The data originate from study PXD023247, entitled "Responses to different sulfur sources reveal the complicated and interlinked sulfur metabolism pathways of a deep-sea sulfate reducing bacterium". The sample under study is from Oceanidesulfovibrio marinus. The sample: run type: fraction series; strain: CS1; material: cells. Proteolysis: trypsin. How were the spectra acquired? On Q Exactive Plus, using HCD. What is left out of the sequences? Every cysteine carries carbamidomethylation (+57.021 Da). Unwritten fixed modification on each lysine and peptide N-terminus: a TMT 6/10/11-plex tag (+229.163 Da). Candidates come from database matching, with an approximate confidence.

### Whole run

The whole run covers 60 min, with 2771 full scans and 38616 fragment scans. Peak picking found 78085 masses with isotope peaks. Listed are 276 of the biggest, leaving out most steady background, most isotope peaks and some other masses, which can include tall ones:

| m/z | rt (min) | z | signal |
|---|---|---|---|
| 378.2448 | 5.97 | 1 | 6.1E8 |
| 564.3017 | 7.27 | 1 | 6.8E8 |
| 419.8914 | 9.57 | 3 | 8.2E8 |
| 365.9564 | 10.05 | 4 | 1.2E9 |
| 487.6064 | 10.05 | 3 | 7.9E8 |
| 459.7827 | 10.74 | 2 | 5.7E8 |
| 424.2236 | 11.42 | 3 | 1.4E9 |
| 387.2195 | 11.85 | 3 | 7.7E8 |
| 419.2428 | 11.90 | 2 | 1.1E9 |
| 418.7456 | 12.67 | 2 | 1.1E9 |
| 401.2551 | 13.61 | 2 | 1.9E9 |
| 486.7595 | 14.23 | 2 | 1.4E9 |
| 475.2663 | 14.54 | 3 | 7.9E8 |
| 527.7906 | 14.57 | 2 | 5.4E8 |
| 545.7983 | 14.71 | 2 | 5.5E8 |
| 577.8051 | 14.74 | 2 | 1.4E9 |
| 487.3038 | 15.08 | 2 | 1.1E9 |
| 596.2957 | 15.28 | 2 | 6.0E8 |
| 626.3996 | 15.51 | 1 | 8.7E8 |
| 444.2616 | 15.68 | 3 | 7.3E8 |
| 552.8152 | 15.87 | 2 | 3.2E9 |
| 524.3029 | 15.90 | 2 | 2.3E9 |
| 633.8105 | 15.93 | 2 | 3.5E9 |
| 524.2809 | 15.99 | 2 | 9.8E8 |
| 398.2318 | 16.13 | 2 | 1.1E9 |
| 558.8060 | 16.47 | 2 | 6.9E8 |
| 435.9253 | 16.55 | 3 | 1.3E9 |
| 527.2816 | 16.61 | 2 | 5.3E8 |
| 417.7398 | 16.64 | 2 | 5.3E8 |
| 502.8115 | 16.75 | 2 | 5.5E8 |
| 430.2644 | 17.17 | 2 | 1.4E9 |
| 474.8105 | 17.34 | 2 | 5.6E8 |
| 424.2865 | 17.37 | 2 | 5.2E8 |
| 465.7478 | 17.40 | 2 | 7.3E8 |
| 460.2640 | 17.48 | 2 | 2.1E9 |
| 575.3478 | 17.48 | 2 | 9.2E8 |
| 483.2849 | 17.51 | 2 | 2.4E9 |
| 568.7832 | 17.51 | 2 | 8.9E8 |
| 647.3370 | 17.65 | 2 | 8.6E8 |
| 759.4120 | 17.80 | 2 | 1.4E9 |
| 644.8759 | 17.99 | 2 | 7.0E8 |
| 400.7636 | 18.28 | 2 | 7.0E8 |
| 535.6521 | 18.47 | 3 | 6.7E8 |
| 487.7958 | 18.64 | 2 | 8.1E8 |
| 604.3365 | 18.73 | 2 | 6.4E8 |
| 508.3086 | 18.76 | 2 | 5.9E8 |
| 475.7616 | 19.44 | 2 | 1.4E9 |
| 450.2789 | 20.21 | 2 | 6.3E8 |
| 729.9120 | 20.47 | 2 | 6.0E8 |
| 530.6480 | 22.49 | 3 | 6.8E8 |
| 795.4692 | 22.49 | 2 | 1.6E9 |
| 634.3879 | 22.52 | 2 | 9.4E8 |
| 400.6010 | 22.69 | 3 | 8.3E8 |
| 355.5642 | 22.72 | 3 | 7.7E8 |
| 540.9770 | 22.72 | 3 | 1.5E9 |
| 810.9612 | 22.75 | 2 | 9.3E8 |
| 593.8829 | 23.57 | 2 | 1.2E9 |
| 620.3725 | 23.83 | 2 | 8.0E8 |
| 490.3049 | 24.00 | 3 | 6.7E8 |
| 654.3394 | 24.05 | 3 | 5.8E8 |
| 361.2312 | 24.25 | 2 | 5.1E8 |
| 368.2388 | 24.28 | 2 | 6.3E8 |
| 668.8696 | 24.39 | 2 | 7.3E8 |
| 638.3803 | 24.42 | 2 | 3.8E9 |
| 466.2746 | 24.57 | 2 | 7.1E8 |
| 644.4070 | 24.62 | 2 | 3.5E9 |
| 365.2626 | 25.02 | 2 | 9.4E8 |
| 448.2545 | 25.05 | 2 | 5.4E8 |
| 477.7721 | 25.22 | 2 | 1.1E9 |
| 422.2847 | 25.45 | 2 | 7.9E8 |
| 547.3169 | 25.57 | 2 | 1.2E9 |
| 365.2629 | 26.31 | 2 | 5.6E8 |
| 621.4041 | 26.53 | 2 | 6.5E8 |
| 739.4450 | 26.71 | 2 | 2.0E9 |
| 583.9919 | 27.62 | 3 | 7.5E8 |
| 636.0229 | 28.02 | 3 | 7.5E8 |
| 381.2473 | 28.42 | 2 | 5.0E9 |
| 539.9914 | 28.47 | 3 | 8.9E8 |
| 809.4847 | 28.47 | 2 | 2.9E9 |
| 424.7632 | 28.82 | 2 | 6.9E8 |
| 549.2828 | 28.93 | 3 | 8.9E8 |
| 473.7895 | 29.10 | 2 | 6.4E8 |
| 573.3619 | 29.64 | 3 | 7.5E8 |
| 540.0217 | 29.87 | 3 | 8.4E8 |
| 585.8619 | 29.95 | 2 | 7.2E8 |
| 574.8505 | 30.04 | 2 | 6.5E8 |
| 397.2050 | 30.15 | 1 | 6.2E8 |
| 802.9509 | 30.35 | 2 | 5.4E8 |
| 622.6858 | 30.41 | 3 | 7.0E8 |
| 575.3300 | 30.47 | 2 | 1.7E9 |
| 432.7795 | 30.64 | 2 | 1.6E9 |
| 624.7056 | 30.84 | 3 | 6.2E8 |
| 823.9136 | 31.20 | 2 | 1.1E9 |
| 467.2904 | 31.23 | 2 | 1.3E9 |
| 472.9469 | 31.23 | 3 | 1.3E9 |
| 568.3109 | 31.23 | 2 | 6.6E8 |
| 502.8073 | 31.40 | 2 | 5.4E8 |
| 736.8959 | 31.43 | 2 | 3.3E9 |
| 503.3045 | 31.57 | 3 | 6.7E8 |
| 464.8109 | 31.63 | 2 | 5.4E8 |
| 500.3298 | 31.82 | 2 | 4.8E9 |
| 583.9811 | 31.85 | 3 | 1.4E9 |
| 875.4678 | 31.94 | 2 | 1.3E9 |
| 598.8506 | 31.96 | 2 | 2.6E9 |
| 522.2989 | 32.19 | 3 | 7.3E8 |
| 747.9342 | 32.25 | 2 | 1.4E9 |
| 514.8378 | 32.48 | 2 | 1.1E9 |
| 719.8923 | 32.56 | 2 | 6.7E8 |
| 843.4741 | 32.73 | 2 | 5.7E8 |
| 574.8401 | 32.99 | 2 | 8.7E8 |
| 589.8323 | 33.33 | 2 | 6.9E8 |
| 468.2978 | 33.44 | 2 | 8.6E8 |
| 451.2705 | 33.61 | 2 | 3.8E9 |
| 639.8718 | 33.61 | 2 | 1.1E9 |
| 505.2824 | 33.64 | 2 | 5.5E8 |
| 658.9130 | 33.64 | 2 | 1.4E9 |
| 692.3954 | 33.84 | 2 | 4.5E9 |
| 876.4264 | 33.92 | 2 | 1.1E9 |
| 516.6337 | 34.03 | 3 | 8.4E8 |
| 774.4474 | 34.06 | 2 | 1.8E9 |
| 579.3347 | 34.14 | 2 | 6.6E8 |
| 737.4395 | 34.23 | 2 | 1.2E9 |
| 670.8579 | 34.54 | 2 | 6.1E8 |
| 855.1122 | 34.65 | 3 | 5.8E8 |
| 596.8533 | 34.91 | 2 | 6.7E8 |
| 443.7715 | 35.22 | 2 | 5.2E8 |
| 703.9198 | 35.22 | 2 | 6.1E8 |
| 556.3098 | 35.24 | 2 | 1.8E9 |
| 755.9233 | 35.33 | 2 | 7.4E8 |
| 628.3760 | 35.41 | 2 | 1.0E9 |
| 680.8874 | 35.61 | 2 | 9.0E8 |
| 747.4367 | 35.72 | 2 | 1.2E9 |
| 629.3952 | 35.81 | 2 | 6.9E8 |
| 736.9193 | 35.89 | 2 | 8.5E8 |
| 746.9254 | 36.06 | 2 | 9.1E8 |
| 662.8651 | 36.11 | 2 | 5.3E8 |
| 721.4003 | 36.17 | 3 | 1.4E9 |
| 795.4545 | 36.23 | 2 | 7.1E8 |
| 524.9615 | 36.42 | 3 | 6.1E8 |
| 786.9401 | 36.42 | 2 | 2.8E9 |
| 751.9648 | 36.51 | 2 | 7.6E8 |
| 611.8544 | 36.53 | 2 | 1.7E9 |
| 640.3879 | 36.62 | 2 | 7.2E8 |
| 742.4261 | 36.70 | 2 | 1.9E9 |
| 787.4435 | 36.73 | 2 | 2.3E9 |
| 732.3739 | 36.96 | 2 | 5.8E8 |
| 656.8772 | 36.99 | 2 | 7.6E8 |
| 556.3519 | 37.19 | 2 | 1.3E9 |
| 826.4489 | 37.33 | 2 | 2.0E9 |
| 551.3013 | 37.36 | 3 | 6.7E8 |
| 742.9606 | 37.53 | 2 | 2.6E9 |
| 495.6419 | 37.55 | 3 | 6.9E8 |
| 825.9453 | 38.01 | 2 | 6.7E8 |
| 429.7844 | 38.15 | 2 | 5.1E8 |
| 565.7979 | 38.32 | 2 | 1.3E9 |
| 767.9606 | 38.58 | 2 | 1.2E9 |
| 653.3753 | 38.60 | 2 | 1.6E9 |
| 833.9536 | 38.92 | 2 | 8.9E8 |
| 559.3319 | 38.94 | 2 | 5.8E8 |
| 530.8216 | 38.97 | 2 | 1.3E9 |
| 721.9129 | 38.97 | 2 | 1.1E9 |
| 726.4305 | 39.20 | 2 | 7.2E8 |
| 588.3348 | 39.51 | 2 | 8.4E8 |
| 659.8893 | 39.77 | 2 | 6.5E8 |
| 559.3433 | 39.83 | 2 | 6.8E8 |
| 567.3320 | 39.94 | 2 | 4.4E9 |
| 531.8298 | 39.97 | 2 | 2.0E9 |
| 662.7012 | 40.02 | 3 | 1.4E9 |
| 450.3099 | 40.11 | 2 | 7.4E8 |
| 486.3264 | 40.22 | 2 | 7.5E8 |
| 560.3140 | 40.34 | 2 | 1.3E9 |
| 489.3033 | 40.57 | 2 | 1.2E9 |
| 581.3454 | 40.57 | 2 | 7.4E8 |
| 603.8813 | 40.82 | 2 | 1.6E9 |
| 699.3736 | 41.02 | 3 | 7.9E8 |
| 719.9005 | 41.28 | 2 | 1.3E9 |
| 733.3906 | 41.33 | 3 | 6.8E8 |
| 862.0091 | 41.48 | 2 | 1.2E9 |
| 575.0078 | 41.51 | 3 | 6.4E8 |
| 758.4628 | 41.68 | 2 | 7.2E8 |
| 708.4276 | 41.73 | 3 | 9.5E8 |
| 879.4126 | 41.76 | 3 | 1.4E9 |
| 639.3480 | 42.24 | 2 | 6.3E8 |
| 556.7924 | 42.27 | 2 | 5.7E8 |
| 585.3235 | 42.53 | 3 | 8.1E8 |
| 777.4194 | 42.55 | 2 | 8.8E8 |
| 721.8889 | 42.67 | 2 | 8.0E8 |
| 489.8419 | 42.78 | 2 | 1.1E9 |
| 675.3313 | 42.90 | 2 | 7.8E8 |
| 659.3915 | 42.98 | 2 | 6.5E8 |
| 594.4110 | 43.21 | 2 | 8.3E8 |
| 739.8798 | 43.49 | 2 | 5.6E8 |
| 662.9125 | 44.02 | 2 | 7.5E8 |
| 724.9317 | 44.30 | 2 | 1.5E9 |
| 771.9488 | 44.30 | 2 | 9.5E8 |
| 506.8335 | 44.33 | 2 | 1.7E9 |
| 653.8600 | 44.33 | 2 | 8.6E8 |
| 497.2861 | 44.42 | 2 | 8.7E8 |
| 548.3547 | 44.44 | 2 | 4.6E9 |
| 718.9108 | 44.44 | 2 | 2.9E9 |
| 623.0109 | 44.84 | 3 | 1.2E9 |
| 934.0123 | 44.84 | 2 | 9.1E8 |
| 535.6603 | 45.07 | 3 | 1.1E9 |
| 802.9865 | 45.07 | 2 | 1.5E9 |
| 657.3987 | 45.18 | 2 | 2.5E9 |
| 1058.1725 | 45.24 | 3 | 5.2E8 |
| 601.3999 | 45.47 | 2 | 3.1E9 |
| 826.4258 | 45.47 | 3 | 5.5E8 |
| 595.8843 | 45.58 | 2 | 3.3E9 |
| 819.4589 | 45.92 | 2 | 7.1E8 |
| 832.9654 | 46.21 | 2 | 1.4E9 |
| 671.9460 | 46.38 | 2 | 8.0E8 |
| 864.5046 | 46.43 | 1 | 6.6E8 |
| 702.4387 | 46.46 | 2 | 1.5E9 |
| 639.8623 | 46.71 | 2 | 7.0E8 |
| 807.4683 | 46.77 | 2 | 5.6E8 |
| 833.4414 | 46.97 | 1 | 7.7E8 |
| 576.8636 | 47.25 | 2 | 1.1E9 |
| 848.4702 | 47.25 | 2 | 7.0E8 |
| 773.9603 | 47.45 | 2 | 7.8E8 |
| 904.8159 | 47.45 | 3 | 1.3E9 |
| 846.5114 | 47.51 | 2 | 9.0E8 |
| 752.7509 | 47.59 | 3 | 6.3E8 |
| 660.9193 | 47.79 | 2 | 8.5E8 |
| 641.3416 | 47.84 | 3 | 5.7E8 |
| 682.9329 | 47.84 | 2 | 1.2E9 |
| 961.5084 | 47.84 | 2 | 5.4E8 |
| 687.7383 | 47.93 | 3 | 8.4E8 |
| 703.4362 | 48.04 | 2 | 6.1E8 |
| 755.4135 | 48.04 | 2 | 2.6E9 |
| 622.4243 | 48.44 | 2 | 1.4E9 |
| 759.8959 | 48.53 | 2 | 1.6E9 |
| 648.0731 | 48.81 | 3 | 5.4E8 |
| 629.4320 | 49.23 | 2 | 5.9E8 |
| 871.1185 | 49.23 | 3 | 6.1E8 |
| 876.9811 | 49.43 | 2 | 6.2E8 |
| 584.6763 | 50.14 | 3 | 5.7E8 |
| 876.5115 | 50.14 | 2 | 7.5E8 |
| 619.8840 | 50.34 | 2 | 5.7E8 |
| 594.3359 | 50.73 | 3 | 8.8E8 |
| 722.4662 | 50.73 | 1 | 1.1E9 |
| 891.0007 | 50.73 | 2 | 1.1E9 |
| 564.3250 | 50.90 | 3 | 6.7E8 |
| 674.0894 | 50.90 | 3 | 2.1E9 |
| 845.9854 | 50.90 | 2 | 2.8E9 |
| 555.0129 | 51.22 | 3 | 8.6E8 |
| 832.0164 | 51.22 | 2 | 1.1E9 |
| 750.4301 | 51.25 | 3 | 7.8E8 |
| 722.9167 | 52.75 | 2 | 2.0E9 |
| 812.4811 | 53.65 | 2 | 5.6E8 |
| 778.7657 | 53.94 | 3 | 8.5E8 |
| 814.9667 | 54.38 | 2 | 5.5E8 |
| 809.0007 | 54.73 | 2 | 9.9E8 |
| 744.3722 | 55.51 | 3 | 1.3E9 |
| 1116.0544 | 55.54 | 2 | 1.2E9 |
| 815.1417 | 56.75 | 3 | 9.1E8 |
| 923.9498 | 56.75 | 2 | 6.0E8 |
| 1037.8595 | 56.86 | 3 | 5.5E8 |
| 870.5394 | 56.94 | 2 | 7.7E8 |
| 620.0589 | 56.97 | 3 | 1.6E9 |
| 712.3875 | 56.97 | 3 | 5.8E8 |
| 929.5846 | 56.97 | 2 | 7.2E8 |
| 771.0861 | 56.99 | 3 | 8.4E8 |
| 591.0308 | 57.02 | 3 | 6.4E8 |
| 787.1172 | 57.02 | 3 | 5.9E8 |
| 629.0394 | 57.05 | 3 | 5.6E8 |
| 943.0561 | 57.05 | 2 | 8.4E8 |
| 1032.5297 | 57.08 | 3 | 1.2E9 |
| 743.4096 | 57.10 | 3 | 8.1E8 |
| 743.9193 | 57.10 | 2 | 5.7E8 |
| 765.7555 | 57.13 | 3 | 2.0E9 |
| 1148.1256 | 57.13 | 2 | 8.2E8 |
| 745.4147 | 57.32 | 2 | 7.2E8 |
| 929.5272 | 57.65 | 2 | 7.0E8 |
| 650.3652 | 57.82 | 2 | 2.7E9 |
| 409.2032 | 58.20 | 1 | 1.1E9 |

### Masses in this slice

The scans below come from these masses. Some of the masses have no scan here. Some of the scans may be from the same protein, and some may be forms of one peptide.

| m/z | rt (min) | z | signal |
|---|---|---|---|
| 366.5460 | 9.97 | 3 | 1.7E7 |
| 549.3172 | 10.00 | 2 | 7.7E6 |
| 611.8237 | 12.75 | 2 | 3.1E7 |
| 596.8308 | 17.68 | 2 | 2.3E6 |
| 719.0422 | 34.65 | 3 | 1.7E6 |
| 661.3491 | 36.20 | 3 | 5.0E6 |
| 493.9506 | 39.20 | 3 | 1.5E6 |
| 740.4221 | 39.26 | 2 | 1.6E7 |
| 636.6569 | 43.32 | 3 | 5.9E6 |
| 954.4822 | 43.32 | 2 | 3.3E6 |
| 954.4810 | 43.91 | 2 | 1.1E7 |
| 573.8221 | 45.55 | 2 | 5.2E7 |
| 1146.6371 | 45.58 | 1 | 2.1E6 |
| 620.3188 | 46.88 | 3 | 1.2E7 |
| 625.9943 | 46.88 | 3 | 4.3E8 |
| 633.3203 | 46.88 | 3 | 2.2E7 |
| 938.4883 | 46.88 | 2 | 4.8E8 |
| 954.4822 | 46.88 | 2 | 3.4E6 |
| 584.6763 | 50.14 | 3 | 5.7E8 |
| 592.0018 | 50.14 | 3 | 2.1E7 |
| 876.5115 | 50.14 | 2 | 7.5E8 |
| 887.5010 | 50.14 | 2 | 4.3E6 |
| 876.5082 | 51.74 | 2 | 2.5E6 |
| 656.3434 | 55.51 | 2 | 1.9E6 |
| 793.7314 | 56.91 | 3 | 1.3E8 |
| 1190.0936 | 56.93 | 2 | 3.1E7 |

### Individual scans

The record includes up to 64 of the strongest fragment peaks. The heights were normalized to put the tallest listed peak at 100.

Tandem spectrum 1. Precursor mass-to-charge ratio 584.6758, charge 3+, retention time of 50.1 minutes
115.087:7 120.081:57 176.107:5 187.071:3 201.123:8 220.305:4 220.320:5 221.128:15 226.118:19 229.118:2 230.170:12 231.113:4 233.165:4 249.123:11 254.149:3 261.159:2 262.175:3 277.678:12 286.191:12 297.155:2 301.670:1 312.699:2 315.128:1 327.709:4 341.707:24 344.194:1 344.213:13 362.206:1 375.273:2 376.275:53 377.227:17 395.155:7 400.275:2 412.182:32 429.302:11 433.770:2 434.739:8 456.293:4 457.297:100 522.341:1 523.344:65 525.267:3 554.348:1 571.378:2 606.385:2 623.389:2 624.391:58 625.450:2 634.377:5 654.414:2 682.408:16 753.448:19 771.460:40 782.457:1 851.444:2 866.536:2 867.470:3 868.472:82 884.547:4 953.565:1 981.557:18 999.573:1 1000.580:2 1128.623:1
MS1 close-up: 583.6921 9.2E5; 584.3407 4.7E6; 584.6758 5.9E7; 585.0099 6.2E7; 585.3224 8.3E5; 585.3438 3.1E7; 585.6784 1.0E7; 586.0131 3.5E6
Call: NIPQADIFTFK [0.99]
Source protein: WD40 repeat domain-containing protein (DQK91_09075, A0A6P1ZGB4)
Peak identities:
376.275: y1
523.344: y2
262.175: y2++
624.391: y3
312.699: y3++
771.460: y4
884.547: y5
999.573: y6
344.213: b1
457.297: b2
554.348: b3
682.408: b4
753.448: b5
868.472: b6
981.557: b7
1128.623: b8
606.385: y3-H2O
377.227: y4-H2O++
866.536: y5-H2O
433.770: y5-H2O++
851.444: b6-NH3
429.302: a2
654.414: a4
953.565: a7
187.071: AD internal
201.123: DI-CO internal
221.128: FT-CO internal
226.118: PQ internal
229.118: DI internal
231.113: FT-H2O internal
233.165: IF-CO internal
249.123: FT internal
261.159: IF internal
297.155: PQA internal
315.128: QAD internal
344.194: IFT-H2O internal
362.206: IFT internal
412.182: PQAD internal
525.267: PQADI internal
120.081: immonium F
230.170: cleaved tag
1000.580: y6 iso1

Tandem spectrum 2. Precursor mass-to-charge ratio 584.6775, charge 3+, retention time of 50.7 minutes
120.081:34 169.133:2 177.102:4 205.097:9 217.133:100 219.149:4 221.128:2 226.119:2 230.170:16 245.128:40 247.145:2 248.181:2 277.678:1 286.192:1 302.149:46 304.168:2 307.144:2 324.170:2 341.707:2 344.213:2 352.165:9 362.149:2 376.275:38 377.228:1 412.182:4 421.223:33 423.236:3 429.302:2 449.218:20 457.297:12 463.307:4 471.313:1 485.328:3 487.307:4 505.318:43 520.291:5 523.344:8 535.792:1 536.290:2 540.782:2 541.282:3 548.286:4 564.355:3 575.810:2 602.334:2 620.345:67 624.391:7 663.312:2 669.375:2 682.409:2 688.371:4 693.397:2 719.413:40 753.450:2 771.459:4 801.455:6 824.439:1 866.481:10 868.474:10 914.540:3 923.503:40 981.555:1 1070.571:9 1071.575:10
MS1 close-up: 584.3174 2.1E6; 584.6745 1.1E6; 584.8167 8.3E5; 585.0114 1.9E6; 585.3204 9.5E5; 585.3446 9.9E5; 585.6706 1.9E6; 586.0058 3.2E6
Same precursor as scan 1. Shared peaks include that scan's b4, b5, b6, b7, y1, y2, y3 and y4.
Call: NIPQADIFTFK [0.99]
Source protein: WD40 repeat domain-containing protein (DQK91_09075, A0A6P1ZGB4)
Peak identities:
376.275: y1
523.344: y2
624.391: y3
771.459: y4
344.213: b1
457.297: b2
682.409: b4
753.450: b5
868.474: b6
981.555: b7
377.228: y4-H2O++
429.302: a2
120.081: immonium F
230.170: cleaved tag

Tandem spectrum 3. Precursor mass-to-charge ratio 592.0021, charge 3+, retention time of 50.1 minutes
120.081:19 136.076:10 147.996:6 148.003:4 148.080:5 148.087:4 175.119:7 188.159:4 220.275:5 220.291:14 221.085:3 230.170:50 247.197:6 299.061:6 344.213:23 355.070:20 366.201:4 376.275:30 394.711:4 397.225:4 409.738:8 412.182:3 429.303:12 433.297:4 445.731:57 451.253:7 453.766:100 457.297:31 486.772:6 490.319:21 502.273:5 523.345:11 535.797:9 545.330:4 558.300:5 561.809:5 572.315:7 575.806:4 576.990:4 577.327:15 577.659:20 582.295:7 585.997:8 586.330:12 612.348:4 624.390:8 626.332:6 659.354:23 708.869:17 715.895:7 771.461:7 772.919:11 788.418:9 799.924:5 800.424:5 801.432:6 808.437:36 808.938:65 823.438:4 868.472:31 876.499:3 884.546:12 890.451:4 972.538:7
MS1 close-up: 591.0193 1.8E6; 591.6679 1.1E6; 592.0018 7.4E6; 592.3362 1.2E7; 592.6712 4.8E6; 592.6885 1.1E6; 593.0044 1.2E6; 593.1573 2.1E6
Compared with scan 2, the neutral mass is about 21.97 Da heavier. Shared peaks include that scan's b1, b2, y1, y2, y3 and y4. Moved by the same mass: scan 2's b6 to 890.451.
Call: NIPQADIFTFK plus a sodium ion in place of a proton (+21.982 Da), site not determined [0.90]
Source protein: WD40 repeat domain-containing protein (DQK91_09075, A0A6P1ZGB4)
Peak identities:
376.275: y1
523.345: y2
624.390: y3
771.461: y4
884.546: y5
659.354: y9++
715.895: y10++
344.213: b1
457.297: b2
890.451: b6
502.273: y6-H2O++
429.303: a2
585.997: p-H2O+++
586.330: p-NH3+++
120.081: immonium F
230.170: cleaved tag

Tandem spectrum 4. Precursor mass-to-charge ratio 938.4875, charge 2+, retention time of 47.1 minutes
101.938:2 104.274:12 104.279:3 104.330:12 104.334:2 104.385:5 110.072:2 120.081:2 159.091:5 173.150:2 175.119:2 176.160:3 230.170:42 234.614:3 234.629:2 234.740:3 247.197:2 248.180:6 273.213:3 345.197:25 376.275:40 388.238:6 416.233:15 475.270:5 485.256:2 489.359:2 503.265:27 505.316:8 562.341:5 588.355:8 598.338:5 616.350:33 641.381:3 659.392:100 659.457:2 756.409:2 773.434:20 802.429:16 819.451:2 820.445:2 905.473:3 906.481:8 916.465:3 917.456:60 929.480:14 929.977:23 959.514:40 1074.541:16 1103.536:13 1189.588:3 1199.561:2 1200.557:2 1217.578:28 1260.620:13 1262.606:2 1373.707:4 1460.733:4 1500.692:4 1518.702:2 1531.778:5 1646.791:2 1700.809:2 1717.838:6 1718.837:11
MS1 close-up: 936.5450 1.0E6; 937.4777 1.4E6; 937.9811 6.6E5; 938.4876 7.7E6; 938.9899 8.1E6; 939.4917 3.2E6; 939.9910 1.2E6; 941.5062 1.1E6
Call: DASLWDWNPGEK [0.99]
Source protein: WD40 repeat domain-containing protein (DQK91_09075, A0A6P1ZGB4)
Peak identities:
376.275: y1
505.316: y2
562.341: y3
659.392: y4
773.434: y5
959.514: y6
1074.541: y7
1260.620: y8
1373.707: y9
1460.733: y10
1531.778: y11
345.197: b1
416.233: b2
503.265: b3
616.350: b4
802.429: b5
917.456: b6
1103.536: b7
1217.578: b8
1500.692: b11
641.381: y4-H2O
756.409: y5-NH3
485.256: b3-H2O
598.338: b4-H2O
1199.561: b8-H2O
1200.557: b8-NH3
388.238: a2
475.270: a3
588.355: a4
1189.588: a8
929.480: p-H2O++
929.977: p-NH3++
159.091: immonium W
230.170: cleaved tag

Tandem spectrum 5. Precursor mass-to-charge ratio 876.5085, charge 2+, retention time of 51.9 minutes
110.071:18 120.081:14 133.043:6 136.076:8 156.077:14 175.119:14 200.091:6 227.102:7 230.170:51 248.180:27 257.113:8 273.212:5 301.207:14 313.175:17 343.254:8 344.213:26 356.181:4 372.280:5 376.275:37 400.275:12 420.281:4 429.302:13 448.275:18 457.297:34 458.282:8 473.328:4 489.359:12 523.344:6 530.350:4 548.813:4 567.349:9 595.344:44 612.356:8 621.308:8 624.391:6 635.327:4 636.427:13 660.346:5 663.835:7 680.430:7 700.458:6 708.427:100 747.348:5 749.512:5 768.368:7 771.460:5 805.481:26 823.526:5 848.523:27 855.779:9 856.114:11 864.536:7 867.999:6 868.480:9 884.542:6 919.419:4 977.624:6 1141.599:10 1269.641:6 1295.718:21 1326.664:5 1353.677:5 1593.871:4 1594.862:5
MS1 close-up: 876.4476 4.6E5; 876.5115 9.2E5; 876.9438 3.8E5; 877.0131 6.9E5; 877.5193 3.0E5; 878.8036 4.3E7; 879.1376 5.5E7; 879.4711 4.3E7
Same neutral mass as scan 1, at another charge, but 2 min later. Recurring here: that scan's b1, b2, y1, y2, y3, y4 and y5.
Call: NIPQADIFTFK [0.99]
Source protein: WD40 repeat domain-containing protein (DQK91_09075, A0A6P1ZGB4)
Peak identities:
376.275: y1
523.344: y2
624.391: y3
771.460: y4
884.542: y5
1295.718: y9
344.213: b1
457.297: b2
429.302: a2
867.999: p-NH3++
120.081: immonium F
230.170: cleaved tag

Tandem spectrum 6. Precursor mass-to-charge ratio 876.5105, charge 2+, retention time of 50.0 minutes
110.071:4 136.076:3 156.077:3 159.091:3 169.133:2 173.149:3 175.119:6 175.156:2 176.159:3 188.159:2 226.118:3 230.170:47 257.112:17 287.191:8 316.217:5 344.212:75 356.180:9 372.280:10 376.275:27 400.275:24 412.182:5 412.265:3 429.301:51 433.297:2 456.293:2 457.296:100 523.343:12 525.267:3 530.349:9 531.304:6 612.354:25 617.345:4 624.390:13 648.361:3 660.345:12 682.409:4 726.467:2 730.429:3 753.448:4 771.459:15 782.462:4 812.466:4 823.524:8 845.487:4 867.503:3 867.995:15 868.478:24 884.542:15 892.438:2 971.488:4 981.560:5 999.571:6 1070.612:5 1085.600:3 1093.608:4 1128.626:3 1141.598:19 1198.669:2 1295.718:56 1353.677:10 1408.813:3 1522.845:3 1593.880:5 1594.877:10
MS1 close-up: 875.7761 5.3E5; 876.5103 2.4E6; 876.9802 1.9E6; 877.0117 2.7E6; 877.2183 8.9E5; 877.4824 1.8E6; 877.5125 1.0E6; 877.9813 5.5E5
Same neutral mass as scan 1, in a different charge state and at about the same time. Recurring here: that scan's b7, b8, y1, y2, y3, y4, y5 and y6.
Call: NIPQADIFTFK [0.99]
Source protein: WD40 repeat domain-containing protein (DQK91_09075, A0A6P1ZGB4)
Peak identities:
376.275: y1
523.343: y2
624.390: y3
771.459: y4
884.542: y5
999.571: y6
1070.612: y7
1198.669: y8
1295.718: y9
648.361: y9++
1408.813: y10
344.212: b1
457.296: b2
682.409: b4
753.448: b5
868.478: b6
981.560: b7
1128.626: b8
316.217: a1
429.301: a2
867.503: p-H2O++
867.995: p-NH3++
226.118: PQ internal
412.182: PQAD internal
525.267: PQADI internal
230.170: cleaved tag

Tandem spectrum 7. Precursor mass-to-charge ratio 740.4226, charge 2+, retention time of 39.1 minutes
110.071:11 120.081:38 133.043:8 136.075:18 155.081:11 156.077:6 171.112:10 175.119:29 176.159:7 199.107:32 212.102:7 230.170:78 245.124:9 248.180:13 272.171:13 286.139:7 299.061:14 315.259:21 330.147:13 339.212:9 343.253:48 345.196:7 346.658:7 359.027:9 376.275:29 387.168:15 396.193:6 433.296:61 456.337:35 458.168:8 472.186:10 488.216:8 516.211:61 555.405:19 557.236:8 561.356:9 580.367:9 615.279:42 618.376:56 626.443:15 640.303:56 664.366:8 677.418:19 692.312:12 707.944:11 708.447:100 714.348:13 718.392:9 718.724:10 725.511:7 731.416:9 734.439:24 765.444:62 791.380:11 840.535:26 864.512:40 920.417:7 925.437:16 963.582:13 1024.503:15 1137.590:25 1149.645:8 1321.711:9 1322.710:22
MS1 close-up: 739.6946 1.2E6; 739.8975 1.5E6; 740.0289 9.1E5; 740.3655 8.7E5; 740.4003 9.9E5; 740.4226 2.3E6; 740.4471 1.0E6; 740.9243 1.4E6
Call: ILVAVDGSAYSR [0.99]
Source protein: UspA domain-containing protein (E8L03_05915, A0ABX6ND23)
Peak identities:
175.119: y1
640.303: y6
925.437: y9
1024.503: y10
1137.590: y11
343.253: b1
456.337: b2
555.405: b3
626.443: b4
725.511: b5
840.535: b6
245.124: y2-NH3
315.259: a1
731.416: p-H2O++
286.139: AVD internal
136.075: immonium Y
230.170: cleaved tag

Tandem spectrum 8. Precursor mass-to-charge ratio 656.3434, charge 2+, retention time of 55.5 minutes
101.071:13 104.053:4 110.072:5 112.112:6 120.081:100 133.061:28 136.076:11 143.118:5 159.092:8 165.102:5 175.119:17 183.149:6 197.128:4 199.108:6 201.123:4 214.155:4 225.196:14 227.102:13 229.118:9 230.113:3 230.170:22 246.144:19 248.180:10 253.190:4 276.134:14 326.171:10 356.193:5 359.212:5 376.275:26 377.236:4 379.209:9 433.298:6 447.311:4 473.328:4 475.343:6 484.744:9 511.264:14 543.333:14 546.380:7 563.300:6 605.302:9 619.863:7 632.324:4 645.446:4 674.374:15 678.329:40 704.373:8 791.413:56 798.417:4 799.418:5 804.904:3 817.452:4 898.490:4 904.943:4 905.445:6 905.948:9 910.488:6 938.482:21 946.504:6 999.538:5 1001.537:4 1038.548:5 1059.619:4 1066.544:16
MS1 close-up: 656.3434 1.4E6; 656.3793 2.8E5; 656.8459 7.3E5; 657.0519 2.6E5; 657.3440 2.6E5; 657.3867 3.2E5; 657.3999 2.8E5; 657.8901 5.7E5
Call: FADDLFQLN [0.99]
Source protein: Serine--tRNA ligase (serS, A0A6P1ZL60)
Peak identities:
133.061: y1
246.144: y2
377.236: b1
563.300: b3
678.329: b4
791.413: b5
938.482: b6
1066.544: b7
229.118: y2-NH3
356.193: y3-H2O
910.488: a6
1038.548: a7
276.134: FQ internal
101.071: immonium Q
120.081: immonium F
230.170: cleaved tag

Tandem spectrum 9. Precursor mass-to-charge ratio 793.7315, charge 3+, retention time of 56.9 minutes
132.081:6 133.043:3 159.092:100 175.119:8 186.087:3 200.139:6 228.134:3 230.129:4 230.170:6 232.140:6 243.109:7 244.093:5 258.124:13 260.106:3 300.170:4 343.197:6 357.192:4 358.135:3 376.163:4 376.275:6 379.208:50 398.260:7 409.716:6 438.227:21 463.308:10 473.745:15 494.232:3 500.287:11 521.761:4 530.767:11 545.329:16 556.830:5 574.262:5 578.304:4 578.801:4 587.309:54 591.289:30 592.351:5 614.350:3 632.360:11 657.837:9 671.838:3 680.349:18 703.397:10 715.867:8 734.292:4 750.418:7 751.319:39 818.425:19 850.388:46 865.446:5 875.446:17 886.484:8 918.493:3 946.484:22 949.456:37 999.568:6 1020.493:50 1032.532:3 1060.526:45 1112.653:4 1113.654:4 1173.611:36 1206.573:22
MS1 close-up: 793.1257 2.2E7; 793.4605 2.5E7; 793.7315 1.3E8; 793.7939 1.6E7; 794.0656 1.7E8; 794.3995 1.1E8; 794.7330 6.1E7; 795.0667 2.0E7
Call: PAFSADGANLWAVVCPDFGR [0.99]
Source protein: WD40 repeat domain-containing protein (DQK91_09075, A0A6P1ZGB4)
Peak identities:
175.119: y1
232.140: y2
379.208: y3
494.232: y4
591.289: y5
751.319: y6
376.163: y6++
850.388: y7
949.456: y8
1020.493: y9
1206.573: y10
398.260: b2
545.329: b3
632.360: b4
703.397: b5
818.425: b6
875.446: b7
946.484: b8
1060.526: b9
1173.611: b10
574.262: y5-NH3
734.292: y6-NH3
614.350: b4-H2O
918.493: a8
1032.532: a9
186.087: AN internal
200.139: NL-CO internal
228.134: NL internal
230.129: WA-CO internal
243.109: GAN internal
244.093: ADG internal
258.124: WA internal
260.106: VC internal
300.170: LW internal
357.192: WAV internal
358.135: DGAN internal
133.043: immonium C(cam)
159.092: immonium W
230.170: cleaved tag

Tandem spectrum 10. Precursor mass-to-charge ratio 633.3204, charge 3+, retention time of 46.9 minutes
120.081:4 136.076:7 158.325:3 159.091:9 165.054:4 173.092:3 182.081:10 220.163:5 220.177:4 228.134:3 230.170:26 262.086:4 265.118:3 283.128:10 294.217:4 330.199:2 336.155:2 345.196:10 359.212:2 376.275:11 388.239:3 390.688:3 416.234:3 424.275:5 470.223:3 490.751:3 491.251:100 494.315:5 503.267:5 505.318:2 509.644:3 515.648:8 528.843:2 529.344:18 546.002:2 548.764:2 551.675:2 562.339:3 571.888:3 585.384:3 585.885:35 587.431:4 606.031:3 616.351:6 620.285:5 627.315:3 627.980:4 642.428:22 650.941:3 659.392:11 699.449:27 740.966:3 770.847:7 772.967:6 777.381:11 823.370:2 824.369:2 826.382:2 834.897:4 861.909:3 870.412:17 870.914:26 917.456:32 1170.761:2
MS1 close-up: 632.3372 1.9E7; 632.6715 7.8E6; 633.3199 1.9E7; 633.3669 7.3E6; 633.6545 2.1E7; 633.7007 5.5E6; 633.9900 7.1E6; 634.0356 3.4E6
Call: unidentified

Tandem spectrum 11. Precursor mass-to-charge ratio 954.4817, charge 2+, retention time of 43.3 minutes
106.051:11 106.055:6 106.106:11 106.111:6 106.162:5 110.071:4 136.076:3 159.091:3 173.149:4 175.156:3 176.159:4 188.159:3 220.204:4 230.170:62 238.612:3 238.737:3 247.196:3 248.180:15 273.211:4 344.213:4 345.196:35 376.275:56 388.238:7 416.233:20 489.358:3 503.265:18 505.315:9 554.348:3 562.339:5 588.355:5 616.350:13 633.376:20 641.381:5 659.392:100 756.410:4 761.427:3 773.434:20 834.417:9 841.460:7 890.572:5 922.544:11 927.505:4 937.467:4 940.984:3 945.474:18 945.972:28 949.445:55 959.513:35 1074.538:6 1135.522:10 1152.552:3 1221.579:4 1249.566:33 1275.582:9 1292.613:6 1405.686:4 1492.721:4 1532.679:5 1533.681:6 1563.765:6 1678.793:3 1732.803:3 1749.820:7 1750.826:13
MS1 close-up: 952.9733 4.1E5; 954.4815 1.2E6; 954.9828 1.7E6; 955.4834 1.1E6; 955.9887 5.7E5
Against scan 4, the neutral mass is about 31.99 Da heavier. The peaks in common include scan 4's b4, y1, y2, y3, y4, y5, y6 and y7. Shifted by that mass: that scan's b5 to 834.417, b6 to 949.445, b7 to 1135.522, b8 to 1249.566, b11 to 1532.679.
Call: DASLW[Dioxidation]DWNPGEK [0.90]
Source protein: WD40 repeat domain-containing protein (DQK91_09075, A0A6P1ZGB4)
Peak identities:
376.275: y1
505.315: y2
562.339: y3
659.392: y4
773.434: y5
959.513: y6
1074.538: y7
1292.613: y8
1405.686: y9
1492.721: y10
1563.765: y11
345.196: b1
416.233: b2
503.265: b3
616.350: b4
834.417: b5
949.445: b6
1135.522: b7
1249.566: b8
1532.679: b11
641.381: y4-H2O
756.410: y5-NH3
1275.582: y8-NH3
388.238: a2
588.355: a4
945.474: p-H2O++
945.972: p-NH3++
159.091: immonium W
230.170: cleaved tag
1533.681: b11 iso1

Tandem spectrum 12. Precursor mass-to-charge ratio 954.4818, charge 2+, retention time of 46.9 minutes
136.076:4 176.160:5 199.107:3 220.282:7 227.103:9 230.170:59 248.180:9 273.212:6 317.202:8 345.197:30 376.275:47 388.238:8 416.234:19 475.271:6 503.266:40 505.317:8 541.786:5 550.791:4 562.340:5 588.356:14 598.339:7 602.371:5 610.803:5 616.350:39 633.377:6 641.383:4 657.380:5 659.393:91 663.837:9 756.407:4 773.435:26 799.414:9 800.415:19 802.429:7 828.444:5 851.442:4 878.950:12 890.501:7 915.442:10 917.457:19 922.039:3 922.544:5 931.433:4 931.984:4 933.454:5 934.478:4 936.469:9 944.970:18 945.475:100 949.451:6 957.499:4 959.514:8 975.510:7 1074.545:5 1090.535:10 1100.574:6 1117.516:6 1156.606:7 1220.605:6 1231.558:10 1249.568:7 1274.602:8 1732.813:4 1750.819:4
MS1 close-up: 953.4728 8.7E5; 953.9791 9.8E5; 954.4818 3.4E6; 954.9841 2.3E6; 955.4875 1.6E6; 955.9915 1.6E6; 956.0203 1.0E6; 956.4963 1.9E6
The same precursor as scan 11, but 4 min later. Recurring here: that scan's b8, y1, y2, y3, y4, y5, y6 and y7.
Call: DASLW[Dioxidation]DWNPGEK [0.80]; alternatively DASLWDW[Dioxidation]NPGEK [0.05]
The doubt is over which residue is modified.
Source protein: WD40 repeat domain-containing protein (DQK91_09075, A0A6P1ZGB4)
Peak identities under the best match:
376.275: y1
505.317: y2
562.340: y3
659.393: y4
773.435: y5
959.514: y6
1074.545: y7
345.197: b1
416.234: b2
503.266: b3
616.350: b4
949.451: b6
1249.568: b8
641.383: y4-H2O
756.407: y5-NH3
1274.602: y8-H2O
598.339: b4-H2O
931.433: b6-H2O
1117.516: b7-H2O
1231.558: b8-H2O
317.202: a1
388.238: a2
475.271: a3
588.356: a4
945.475: p-H2O++
230.170: cleaved tag

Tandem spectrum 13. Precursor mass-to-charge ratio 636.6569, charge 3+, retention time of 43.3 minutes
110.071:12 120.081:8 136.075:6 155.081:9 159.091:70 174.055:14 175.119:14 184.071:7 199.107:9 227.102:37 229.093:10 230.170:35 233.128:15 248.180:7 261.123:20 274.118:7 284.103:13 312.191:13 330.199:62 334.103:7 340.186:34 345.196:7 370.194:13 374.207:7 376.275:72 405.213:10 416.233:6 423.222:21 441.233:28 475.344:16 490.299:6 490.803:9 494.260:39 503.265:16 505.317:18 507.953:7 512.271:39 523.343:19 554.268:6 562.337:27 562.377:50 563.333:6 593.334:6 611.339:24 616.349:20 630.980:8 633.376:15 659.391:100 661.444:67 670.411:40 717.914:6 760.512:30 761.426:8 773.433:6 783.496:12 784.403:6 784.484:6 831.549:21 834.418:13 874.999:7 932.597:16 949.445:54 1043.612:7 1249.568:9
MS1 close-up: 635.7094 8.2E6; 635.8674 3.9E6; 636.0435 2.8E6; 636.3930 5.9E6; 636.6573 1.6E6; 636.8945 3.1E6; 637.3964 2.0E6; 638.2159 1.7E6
The same neutral mass as scan 11, in a different charge state and at about the same time. Shared peaks include scan 11's b5, b6, b8, y1, y2, y3, y4 and y5.
Call: DASLW[Dioxidation]DWNPGEK [0.90]
Source protein: WD40 repeat domain-containing protein (DQK91_09075, A0A6P1ZGB4)
Peak identities:
376.275: y1
505.317: y2
562.337: y3
659.391: y4
330.199: y4++
773.433: y5
345.196: b1
416.233: b2
503.265: b3
616.349: b4
834.418: b5
949.445: b6
1249.568: b8
630.980: p-NH3+++
159.091: immonium W
230.170: cleaved tag

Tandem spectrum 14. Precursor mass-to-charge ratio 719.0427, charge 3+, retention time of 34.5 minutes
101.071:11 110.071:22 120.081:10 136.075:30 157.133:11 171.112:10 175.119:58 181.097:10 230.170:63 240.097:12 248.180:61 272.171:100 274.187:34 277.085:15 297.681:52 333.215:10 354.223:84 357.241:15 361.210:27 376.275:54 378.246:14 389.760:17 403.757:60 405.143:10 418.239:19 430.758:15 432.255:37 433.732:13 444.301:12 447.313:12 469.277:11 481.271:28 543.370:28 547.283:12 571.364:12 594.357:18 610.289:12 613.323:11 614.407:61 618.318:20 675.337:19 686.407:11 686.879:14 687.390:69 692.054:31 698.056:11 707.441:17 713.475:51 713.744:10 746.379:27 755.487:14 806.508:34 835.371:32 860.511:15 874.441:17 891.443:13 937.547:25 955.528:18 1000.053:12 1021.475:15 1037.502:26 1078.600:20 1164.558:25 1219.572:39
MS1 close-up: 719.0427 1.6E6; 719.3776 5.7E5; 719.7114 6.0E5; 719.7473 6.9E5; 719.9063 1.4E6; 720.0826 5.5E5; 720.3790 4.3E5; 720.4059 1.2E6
Call: TLVAVM[Oxidation]EQYQQADGSIR selected as M+1 [0.99]
Source protein: Serine--tRNA ligase (serS, A0A6P1ZL60)
Peak identities:
175.119: y1
432.255: y4
547.283: y5
618.318: y6
746.379: y7
874.441: y8
1037.502: y9
444.301: b2
543.370: b3
614.407: b4
713.475: b5
860.511: b6
405.143: M[Oxidation]EQ internal
101.071: immonium Q
136.075: immonium Y
230.170: cleaved tag

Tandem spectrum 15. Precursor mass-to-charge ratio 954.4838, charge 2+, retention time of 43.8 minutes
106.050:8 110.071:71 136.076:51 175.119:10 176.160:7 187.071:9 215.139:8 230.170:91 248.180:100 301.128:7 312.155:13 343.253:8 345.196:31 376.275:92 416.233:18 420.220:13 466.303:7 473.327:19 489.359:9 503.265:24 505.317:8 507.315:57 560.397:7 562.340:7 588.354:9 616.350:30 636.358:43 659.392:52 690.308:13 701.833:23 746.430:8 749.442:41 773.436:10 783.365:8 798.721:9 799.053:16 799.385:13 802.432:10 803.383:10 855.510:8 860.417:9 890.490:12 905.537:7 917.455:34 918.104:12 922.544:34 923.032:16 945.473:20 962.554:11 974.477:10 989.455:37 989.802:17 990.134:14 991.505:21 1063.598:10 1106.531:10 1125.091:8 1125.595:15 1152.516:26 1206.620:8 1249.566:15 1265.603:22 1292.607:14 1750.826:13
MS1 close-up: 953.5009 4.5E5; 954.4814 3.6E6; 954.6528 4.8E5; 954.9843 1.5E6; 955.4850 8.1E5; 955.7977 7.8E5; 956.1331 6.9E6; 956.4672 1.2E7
Same neutral mass as scan 13, in a different charge state. A modification may sit on another residue here, which would move the fragments between the two sites. Shared peaks include that scan's b3, b4, b8, y1, y2, y3, y4 and y5.
Call: DASLWDW[Dioxidation]NPGEK [0.90]
Source protein: WD40 repeat domain-containing protein (DQK91_09075, A0A6P1ZGB4)
Peak identities:
376.275: y1
505.317: y2
562.340: y3
659.392: y4
773.436: y5
991.505: y6
1106.531: y7
1292.607: y8
345.196: b1
416.233: b2
503.265: b3
616.350: b4
802.432: b5
917.455: b6
1249.566: b8
974.477: y6-NH3
588.354: a4
945.473: p-H2O++
230.170: cleaved tag

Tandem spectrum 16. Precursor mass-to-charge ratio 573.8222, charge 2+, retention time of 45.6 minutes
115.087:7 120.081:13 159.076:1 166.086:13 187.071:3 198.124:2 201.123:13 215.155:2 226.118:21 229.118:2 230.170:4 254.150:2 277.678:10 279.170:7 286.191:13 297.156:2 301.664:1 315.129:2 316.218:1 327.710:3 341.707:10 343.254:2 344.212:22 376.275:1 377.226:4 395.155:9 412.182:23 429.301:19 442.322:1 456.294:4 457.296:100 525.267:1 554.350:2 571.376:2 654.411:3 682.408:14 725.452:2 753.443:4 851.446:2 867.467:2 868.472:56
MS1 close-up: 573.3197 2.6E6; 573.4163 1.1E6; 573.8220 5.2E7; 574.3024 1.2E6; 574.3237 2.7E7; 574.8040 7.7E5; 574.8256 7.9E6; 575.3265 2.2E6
Relative to scan 5, the neutral mass is about 605.37 Da lighter. Recurring here: scan 5's b1 and b2. Moved by the same mass: that scan's y4 to 166.086 (y1 here), y5 to 279.170 (y2 here).
Call: NIPQADIF [0.99]
Source protein: WD40 repeat domain-containing protein (DQK91_09075, A0A6P1ZGB4)
Peak identities:
166.086: y1
279.170: y2
344.212: b1
457.296: b2
554.350: b3
682.408: b4
753.443: b5
868.472: b6
851.446: b6-NH3
316.218: a1
429.301: a2
654.411: a4
725.452: a5
159.076: AD-CO internal
187.071: AD internal
198.124: PQ-CO internal
201.123: DI-CO internal
226.118: PQ internal
229.118: DI internal
297.156: PQA internal
315.129: QAD internal
412.182: PQAD internal
525.267: PQADI internal
120.081: immonium F
230.170: cleaved tag

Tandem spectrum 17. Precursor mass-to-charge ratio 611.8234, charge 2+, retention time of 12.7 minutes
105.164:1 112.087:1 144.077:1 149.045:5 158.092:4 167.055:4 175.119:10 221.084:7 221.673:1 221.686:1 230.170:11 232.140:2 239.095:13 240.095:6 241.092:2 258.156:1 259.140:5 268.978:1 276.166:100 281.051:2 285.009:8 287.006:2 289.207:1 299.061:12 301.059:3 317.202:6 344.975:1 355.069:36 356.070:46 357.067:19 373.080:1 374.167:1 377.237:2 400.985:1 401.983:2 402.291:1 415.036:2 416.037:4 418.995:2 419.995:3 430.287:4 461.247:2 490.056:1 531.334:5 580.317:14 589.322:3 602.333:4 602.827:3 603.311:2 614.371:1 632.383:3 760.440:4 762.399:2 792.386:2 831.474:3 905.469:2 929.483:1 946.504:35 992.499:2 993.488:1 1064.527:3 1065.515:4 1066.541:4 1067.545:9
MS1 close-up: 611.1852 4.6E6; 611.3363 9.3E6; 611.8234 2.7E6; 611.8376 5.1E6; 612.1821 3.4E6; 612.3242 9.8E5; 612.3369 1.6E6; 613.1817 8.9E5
Call: FQQEANTR [0.95]
Source protein: UspA domain-containing protein (E8L03_05915, A0ABX6ND23)
Peak identities:
175.119: y1
276.166: y2
461.247: y4
377.237: b1
762.399: b4
158.092: y1-NH3
258.156: y2-H2O
259.140: y2-NH3
603.311: p-NH3++
112.087: immonium R-NH3
230.170: cleaved tag

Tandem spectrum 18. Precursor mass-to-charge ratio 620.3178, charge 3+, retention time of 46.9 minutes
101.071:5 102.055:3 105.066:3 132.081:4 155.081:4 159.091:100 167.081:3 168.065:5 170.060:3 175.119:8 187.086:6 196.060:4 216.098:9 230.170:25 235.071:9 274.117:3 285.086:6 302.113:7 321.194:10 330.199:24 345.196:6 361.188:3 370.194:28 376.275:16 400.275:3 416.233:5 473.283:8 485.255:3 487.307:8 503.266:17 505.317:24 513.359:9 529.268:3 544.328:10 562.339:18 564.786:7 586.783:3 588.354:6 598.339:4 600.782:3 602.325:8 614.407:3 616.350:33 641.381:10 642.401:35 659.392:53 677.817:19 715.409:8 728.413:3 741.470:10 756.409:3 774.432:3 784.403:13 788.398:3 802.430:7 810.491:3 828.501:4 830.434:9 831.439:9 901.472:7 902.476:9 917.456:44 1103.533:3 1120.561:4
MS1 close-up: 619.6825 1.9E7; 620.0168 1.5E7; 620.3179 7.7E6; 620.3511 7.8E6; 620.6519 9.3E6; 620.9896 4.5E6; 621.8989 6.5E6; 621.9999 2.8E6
Against scan 4, the neutral mass is about 17.03 Da lighter. Shared peaks include that scan's b4, b5, b6, b7, y1, y2, y3 and y4. Moved by the same mass: scan 4's y5 to 756.409.
Call: DASLWDWN[Ammonia-loss]PGEK [0.90]
Source protein: WD40 repeat domain-containing protein (DQK91_09075, A0A6P1ZGB4)
Peak identities:
376.275: y1
505.317: y2
562.339: y3
659.392: y4
330.199: y4++
756.409: y5
345.196: b1
416.233: b2
503.266: b3
616.350: b4
802.430: b5
917.456: b6
1103.533: b7
487.307: y2-H2O
544.328: y3-H2O
641.381: y4-H2O
321.194: y4-H2O++
370.194: y5-NH3++
485.255: b3-H2O
598.339: b4-H2O
588.354: a4
774.432: a5
155.081: PG internal
274.117: WD-CO internal
302.113: WD internal
102.055: immonium E
159.091: immonium W
230.170: cleaved tag

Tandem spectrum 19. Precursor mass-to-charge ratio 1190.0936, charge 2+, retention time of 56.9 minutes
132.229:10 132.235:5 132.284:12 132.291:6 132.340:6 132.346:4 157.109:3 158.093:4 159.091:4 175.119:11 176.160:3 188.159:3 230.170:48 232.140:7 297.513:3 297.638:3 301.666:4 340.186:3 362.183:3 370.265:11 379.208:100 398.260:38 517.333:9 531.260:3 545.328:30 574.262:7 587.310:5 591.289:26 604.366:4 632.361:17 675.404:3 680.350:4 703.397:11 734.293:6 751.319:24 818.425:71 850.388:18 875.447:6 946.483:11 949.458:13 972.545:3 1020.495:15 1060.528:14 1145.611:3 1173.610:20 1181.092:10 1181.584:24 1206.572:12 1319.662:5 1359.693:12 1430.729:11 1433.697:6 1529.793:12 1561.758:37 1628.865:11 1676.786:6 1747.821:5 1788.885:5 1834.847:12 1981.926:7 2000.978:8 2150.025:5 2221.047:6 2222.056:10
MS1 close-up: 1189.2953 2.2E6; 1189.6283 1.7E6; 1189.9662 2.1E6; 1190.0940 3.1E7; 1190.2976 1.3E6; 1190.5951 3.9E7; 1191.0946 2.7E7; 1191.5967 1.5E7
The same neutral mass as scan 9, in a different charge state and at about the same time. The peaks in common include that scan's y2, y3, y5, y6, y7, y8, y9 and y10.
Call: PAFSADGANLWAVVCPDFGR [0.99]
Source protein: WD40 repeat domain-containing protein (DQK91_09075, A0A6P1ZGB4)
Peak identities:
175.119: y1
232.140: y2
379.208: y3
591.289: y5
751.319: y6
850.388: y7
949.458: y8
1020.495: y9
1206.572: y10
1319.662: y11
1433.697: y12
1561.758: y14
1676.786: y15
1747.821: y16
1834.847: y17
1981.926: y18
398.260: b2
545.328: b3
632.361: b4
703.397: b5
818.425: b6
875.447: b7
946.483: b8
1060.528: b9
1173.610: b10
1359.693: b11
1430.729: b12
1529.793: b13
1628.865: b14
1788.885: b15
2000.978: b17
157.109: y1-H2O
158.093: y1-NH3
362.183: y3-NH3
574.262: y5-NH3
734.293: y6-NH3
370.265: a2
517.333: a3
604.366: a4
675.404: a5
1145.611: a10
1181.092: p-H2O++
1181.584: p-NH3++
159.091: immonium W
230.170: cleaved tag

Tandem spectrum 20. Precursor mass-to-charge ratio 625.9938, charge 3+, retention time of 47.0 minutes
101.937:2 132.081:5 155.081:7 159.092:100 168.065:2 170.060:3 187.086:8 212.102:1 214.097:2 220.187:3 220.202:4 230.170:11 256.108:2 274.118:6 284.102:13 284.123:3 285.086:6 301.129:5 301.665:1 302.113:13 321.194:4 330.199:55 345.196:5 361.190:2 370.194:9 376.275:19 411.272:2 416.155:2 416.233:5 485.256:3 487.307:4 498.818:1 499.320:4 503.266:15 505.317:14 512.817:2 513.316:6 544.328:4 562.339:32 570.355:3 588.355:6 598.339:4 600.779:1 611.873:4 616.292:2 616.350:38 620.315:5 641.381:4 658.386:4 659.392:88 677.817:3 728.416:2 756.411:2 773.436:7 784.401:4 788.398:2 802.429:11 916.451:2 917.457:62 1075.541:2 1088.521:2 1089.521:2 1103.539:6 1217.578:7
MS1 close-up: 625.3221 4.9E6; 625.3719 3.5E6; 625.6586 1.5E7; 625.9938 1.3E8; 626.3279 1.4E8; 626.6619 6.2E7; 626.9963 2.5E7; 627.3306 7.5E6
The same neutral mass as scan 4, at another charge and at about the same time. Shared peaks include that scan's b6, b7, b8, y1, y2, y3, y4 and y5.
Call: DASLWDWNPGEK [0.99]
Source protein: WD40 repeat domain-containing protein (DQK91_09075, A0A6P1ZGB4)
Peak identities:
376.275: y1
505.317: y2
562.339: y3
659.392: y4
330.199: y4++
773.436: y5
345.196: b1
416.233: b2
503.266: b3
616.350: b4
802.429: b5
917.457: b6
1103.539: b7
1217.578: b8
487.307: y2-H2O
544.328: y3-H2O
641.381: y4-H2O
321.194: y4-H2O++
756.411: y5-NH3
485.256: b3-H2O
598.339: b4-H2O
588.355: a4
1075.541: a7
620.315: p-NH3+++
155.081: PG internal
212.102: NP internal
274.118: WD-CO internal
284.123: PGE internal
301.129: WN internal
302.113: WD internal
416.155: DWN internal
159.092: immonium W
230.170: cleaved tag

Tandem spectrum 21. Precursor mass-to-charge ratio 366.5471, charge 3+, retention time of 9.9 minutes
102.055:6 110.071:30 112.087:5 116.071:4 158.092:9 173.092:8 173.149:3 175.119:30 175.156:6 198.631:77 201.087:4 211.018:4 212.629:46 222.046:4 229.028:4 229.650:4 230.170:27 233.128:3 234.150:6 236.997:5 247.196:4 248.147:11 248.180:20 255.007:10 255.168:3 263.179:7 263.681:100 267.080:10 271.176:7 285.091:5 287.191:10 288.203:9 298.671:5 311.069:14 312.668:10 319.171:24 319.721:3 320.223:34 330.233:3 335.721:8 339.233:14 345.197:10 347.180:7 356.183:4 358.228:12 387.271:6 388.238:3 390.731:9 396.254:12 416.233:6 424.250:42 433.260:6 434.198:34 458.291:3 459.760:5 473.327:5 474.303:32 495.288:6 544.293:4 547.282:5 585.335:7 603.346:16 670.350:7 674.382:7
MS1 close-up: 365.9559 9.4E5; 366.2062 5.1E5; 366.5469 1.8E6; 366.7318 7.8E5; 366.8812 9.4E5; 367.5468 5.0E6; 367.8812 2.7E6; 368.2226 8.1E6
Call: GHAESVLR [0.99]
Source protein: Serine--tRNA ligase (serS, A0A6P1ZL60)
Peak identities:
175.119: y1
288.203: y2
387.271: y3
474.303: y4
603.346: y5
674.382: y6
287.191: b1
424.250: b2
212.629: b2++
495.288: b3
248.147: b3++
312.668: b4++
356.183: b5++
158.092: y1-NH3
271.176: y2-NH3
585.335: y5-H2O
347.180: b5-H2O++
396.254: a2
102.055: immonium E
110.071: immonium H
112.087: immonium R-NH3
230.170: cleaved tag

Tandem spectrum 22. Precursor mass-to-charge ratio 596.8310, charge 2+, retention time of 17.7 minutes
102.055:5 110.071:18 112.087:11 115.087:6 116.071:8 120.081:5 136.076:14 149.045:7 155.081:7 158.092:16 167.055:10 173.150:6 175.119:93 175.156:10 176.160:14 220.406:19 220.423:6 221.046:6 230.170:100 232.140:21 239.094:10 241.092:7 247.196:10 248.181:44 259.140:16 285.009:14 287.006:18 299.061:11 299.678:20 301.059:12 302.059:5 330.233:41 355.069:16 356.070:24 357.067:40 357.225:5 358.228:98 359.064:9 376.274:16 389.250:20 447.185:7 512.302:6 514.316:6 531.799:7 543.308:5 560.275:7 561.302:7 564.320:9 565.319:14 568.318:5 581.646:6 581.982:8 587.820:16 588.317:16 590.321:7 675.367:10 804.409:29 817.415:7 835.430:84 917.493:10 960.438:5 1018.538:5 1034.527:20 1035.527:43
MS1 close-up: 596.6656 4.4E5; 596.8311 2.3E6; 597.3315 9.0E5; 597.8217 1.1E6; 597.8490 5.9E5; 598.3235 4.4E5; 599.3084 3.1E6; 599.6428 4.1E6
Call: QPGYEITR [0.95]
Source protein: ATP-grasp domain-containing protein (DQK91_05210, A0A6P1ZKD0)
Peak identities:
175.119: y1
389.250: y3
835.430: y7
358.228: b1
512.302: b3
675.367: b4
804.409: b5
917.493: b6
1018.538: b7
158.092: y1-NH3
259.140: y2-NH3
817.415: y7-H2O
330.233: a1
587.820: p-H2O++
588.317: p-NH3++
155.081: PG internal
447.185: PGYE internal
560.275: PGYEI internal
102.055: immonium E
112.087: immonium R-NH3
136.076: immonium Y
230.170: cleaved tag

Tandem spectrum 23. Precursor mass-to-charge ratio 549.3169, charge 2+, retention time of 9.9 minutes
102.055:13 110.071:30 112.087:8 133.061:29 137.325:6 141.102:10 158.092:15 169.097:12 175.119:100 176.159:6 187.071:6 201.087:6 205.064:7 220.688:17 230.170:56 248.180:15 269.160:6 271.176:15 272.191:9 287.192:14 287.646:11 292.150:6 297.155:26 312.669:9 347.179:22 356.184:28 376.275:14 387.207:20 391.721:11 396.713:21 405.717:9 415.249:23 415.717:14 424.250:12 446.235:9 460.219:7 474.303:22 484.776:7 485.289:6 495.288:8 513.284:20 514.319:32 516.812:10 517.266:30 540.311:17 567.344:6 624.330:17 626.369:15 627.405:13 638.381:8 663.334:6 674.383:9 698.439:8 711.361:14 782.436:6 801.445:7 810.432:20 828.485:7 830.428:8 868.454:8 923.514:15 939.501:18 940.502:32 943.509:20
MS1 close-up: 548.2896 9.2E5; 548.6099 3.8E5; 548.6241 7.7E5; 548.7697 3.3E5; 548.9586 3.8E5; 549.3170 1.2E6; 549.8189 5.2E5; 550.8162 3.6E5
The same neutral mass as scan 21, at another charge and at about the same time. Shared peaks include scan 21's b1, b2, b3, b4++, b5++, y1, y4 and y6.
Call: GHAESVLR [0.99]
Source protein: Serine--tRNA ligase (serS, A0A6P1ZL60)
Peak identities:
175.119: y1
474.303: y4
674.383: y6
287.192: b1
424.250: b2
495.288: b3
624.330: b4
312.669: b4++
711.361: b5
356.184: b5++
810.432: b6
405.717: b6++
923.514: b7
158.092: y1-NH3
271.176: y2-NH3
347.179: b5-H2O++
396.713: b6-H2O++
782.436: a6
540.311: p-H2O++
102.055: immonium E
110.071: immonium H
112.087: immonium R-NH3
230.170: cleaved tag

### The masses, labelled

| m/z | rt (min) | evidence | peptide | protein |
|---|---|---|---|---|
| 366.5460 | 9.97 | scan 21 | GHAESVLR | serS |
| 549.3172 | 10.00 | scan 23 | GHAESVLR | serS |
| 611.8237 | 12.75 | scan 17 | FQQEANTR | UspA domain-containing protein (A0ABX6ND23) |
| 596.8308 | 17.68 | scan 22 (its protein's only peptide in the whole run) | QPGYEITR | ATP-grasp domain-containing protein (A0A6P1ZKD0) (rests on one peptide) |
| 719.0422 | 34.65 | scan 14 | TLVAVM[Oxidation]EQYQQADGSIR selected as M+1 | serS |
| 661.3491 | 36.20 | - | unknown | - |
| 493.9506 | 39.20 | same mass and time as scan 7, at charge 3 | ILVAVDGSAYSR | UspA domain-containing protein (A0ABX6ND23) |
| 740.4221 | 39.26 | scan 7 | ILVAVDGSAYSR | UspA domain-containing protein (A0ABX6ND23) |
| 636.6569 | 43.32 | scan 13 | DASLW[Dioxidation]DWNPGEK | WD40 repeat domain-containing protein (A0A6P1ZGB4) |
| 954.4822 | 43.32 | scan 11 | DASLW[Dioxidation]DWNPGEK | WD40 repeat domain-containing protein (A0A6P1ZGB4) |
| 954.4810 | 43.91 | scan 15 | DASLWDW[Dioxidation]NPGEK | WD40 repeat domain-containing protein (A0A6P1ZGB4) |
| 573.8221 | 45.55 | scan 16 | NIPQADIF | WD40 repeat domain-containing protein (A0A6P1ZGB4) |
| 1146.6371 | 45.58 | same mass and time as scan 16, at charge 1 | NIPQADIF | WD40 repeat domain-containing protein (A0A6P1ZGB4) |
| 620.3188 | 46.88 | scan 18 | DASLWDWN[Ammonia-loss]PGEK | WD40 repeat domain-containing protein (A0A6P1ZGB4) |
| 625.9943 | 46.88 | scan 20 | DASLWDWNPGEK | WD40 repeat domain-containing protein (A0A6P1ZGB4) |
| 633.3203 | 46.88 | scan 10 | unknown | - |
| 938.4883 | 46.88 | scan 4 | DASLWDWNPGEK | WD40 repeat domain-containing protein (A0A6P1ZGB4) |
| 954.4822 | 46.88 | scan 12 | DASLW[Dioxidation]DWNPGEK (site uncertain) | WD40 repeat domain-containing protein (A0A6P1ZGB4) |
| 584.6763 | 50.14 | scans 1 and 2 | NIPQADIFTFK | WD40 repeat domain-containing protein (A0A6P1ZGB4) |
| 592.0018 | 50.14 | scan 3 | NIPQADIFTFK and a sodium ion in place of a proton (+21.982 Da), position not fixed by the fragments | WD40 repeat domain-containing protein (A0A6P1ZGB4) |
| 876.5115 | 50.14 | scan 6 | NIPQADIFTFK | WD40 repeat domain-containing protein (A0A6P1ZGB4) |
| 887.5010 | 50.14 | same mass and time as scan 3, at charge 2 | NIPQADIFTFK, carrying a sodium ion in place of a proton (+21.982 Da) at an undetermined site | WD40 repeat domain-containing protein (A0A6P1ZGB4) |
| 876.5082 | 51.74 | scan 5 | NIPQADIFTFK | WD40 repeat domain-containing protein (A0A6P1ZGB4) |
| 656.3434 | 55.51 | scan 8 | FADDLFQLN | serS |
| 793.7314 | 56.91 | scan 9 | PAFSADGANLWAVVCPDFGR | WD40 repeat domain-containing protein (A0A6P1ZGB4) |
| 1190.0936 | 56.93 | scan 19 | PAFSADGANLWAVVCPDFGR | WD40 repeat domain-containing protein (A0A6P1ZGB4) |

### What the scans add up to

- Scans 1, 2, 3, 4, 5, 6, 9, 11, 12, 13, 15, 16, 18, 19 and 20: 4 peptides of WD40 repeat domain-containing protein (DQK91_09075, A0A6P1ZGB4). These scans cover residues 3-14, 166-176 and 277-296 of its 423 residues.
- Scans 7 and 17: 2 peptides of UspA domain-containing protein (E8L03_05915, A0ABX6ND23). These scans cover residues 88-95 and 170-181 of its 305 residues.
- Scans 8, 14, 21 and 23: 3 peptides of Serine--tRNA ligase (serS, A0A6P1ZL60). These scans cover residues 214-222, 304-311 and 392-408 of its 427 residues.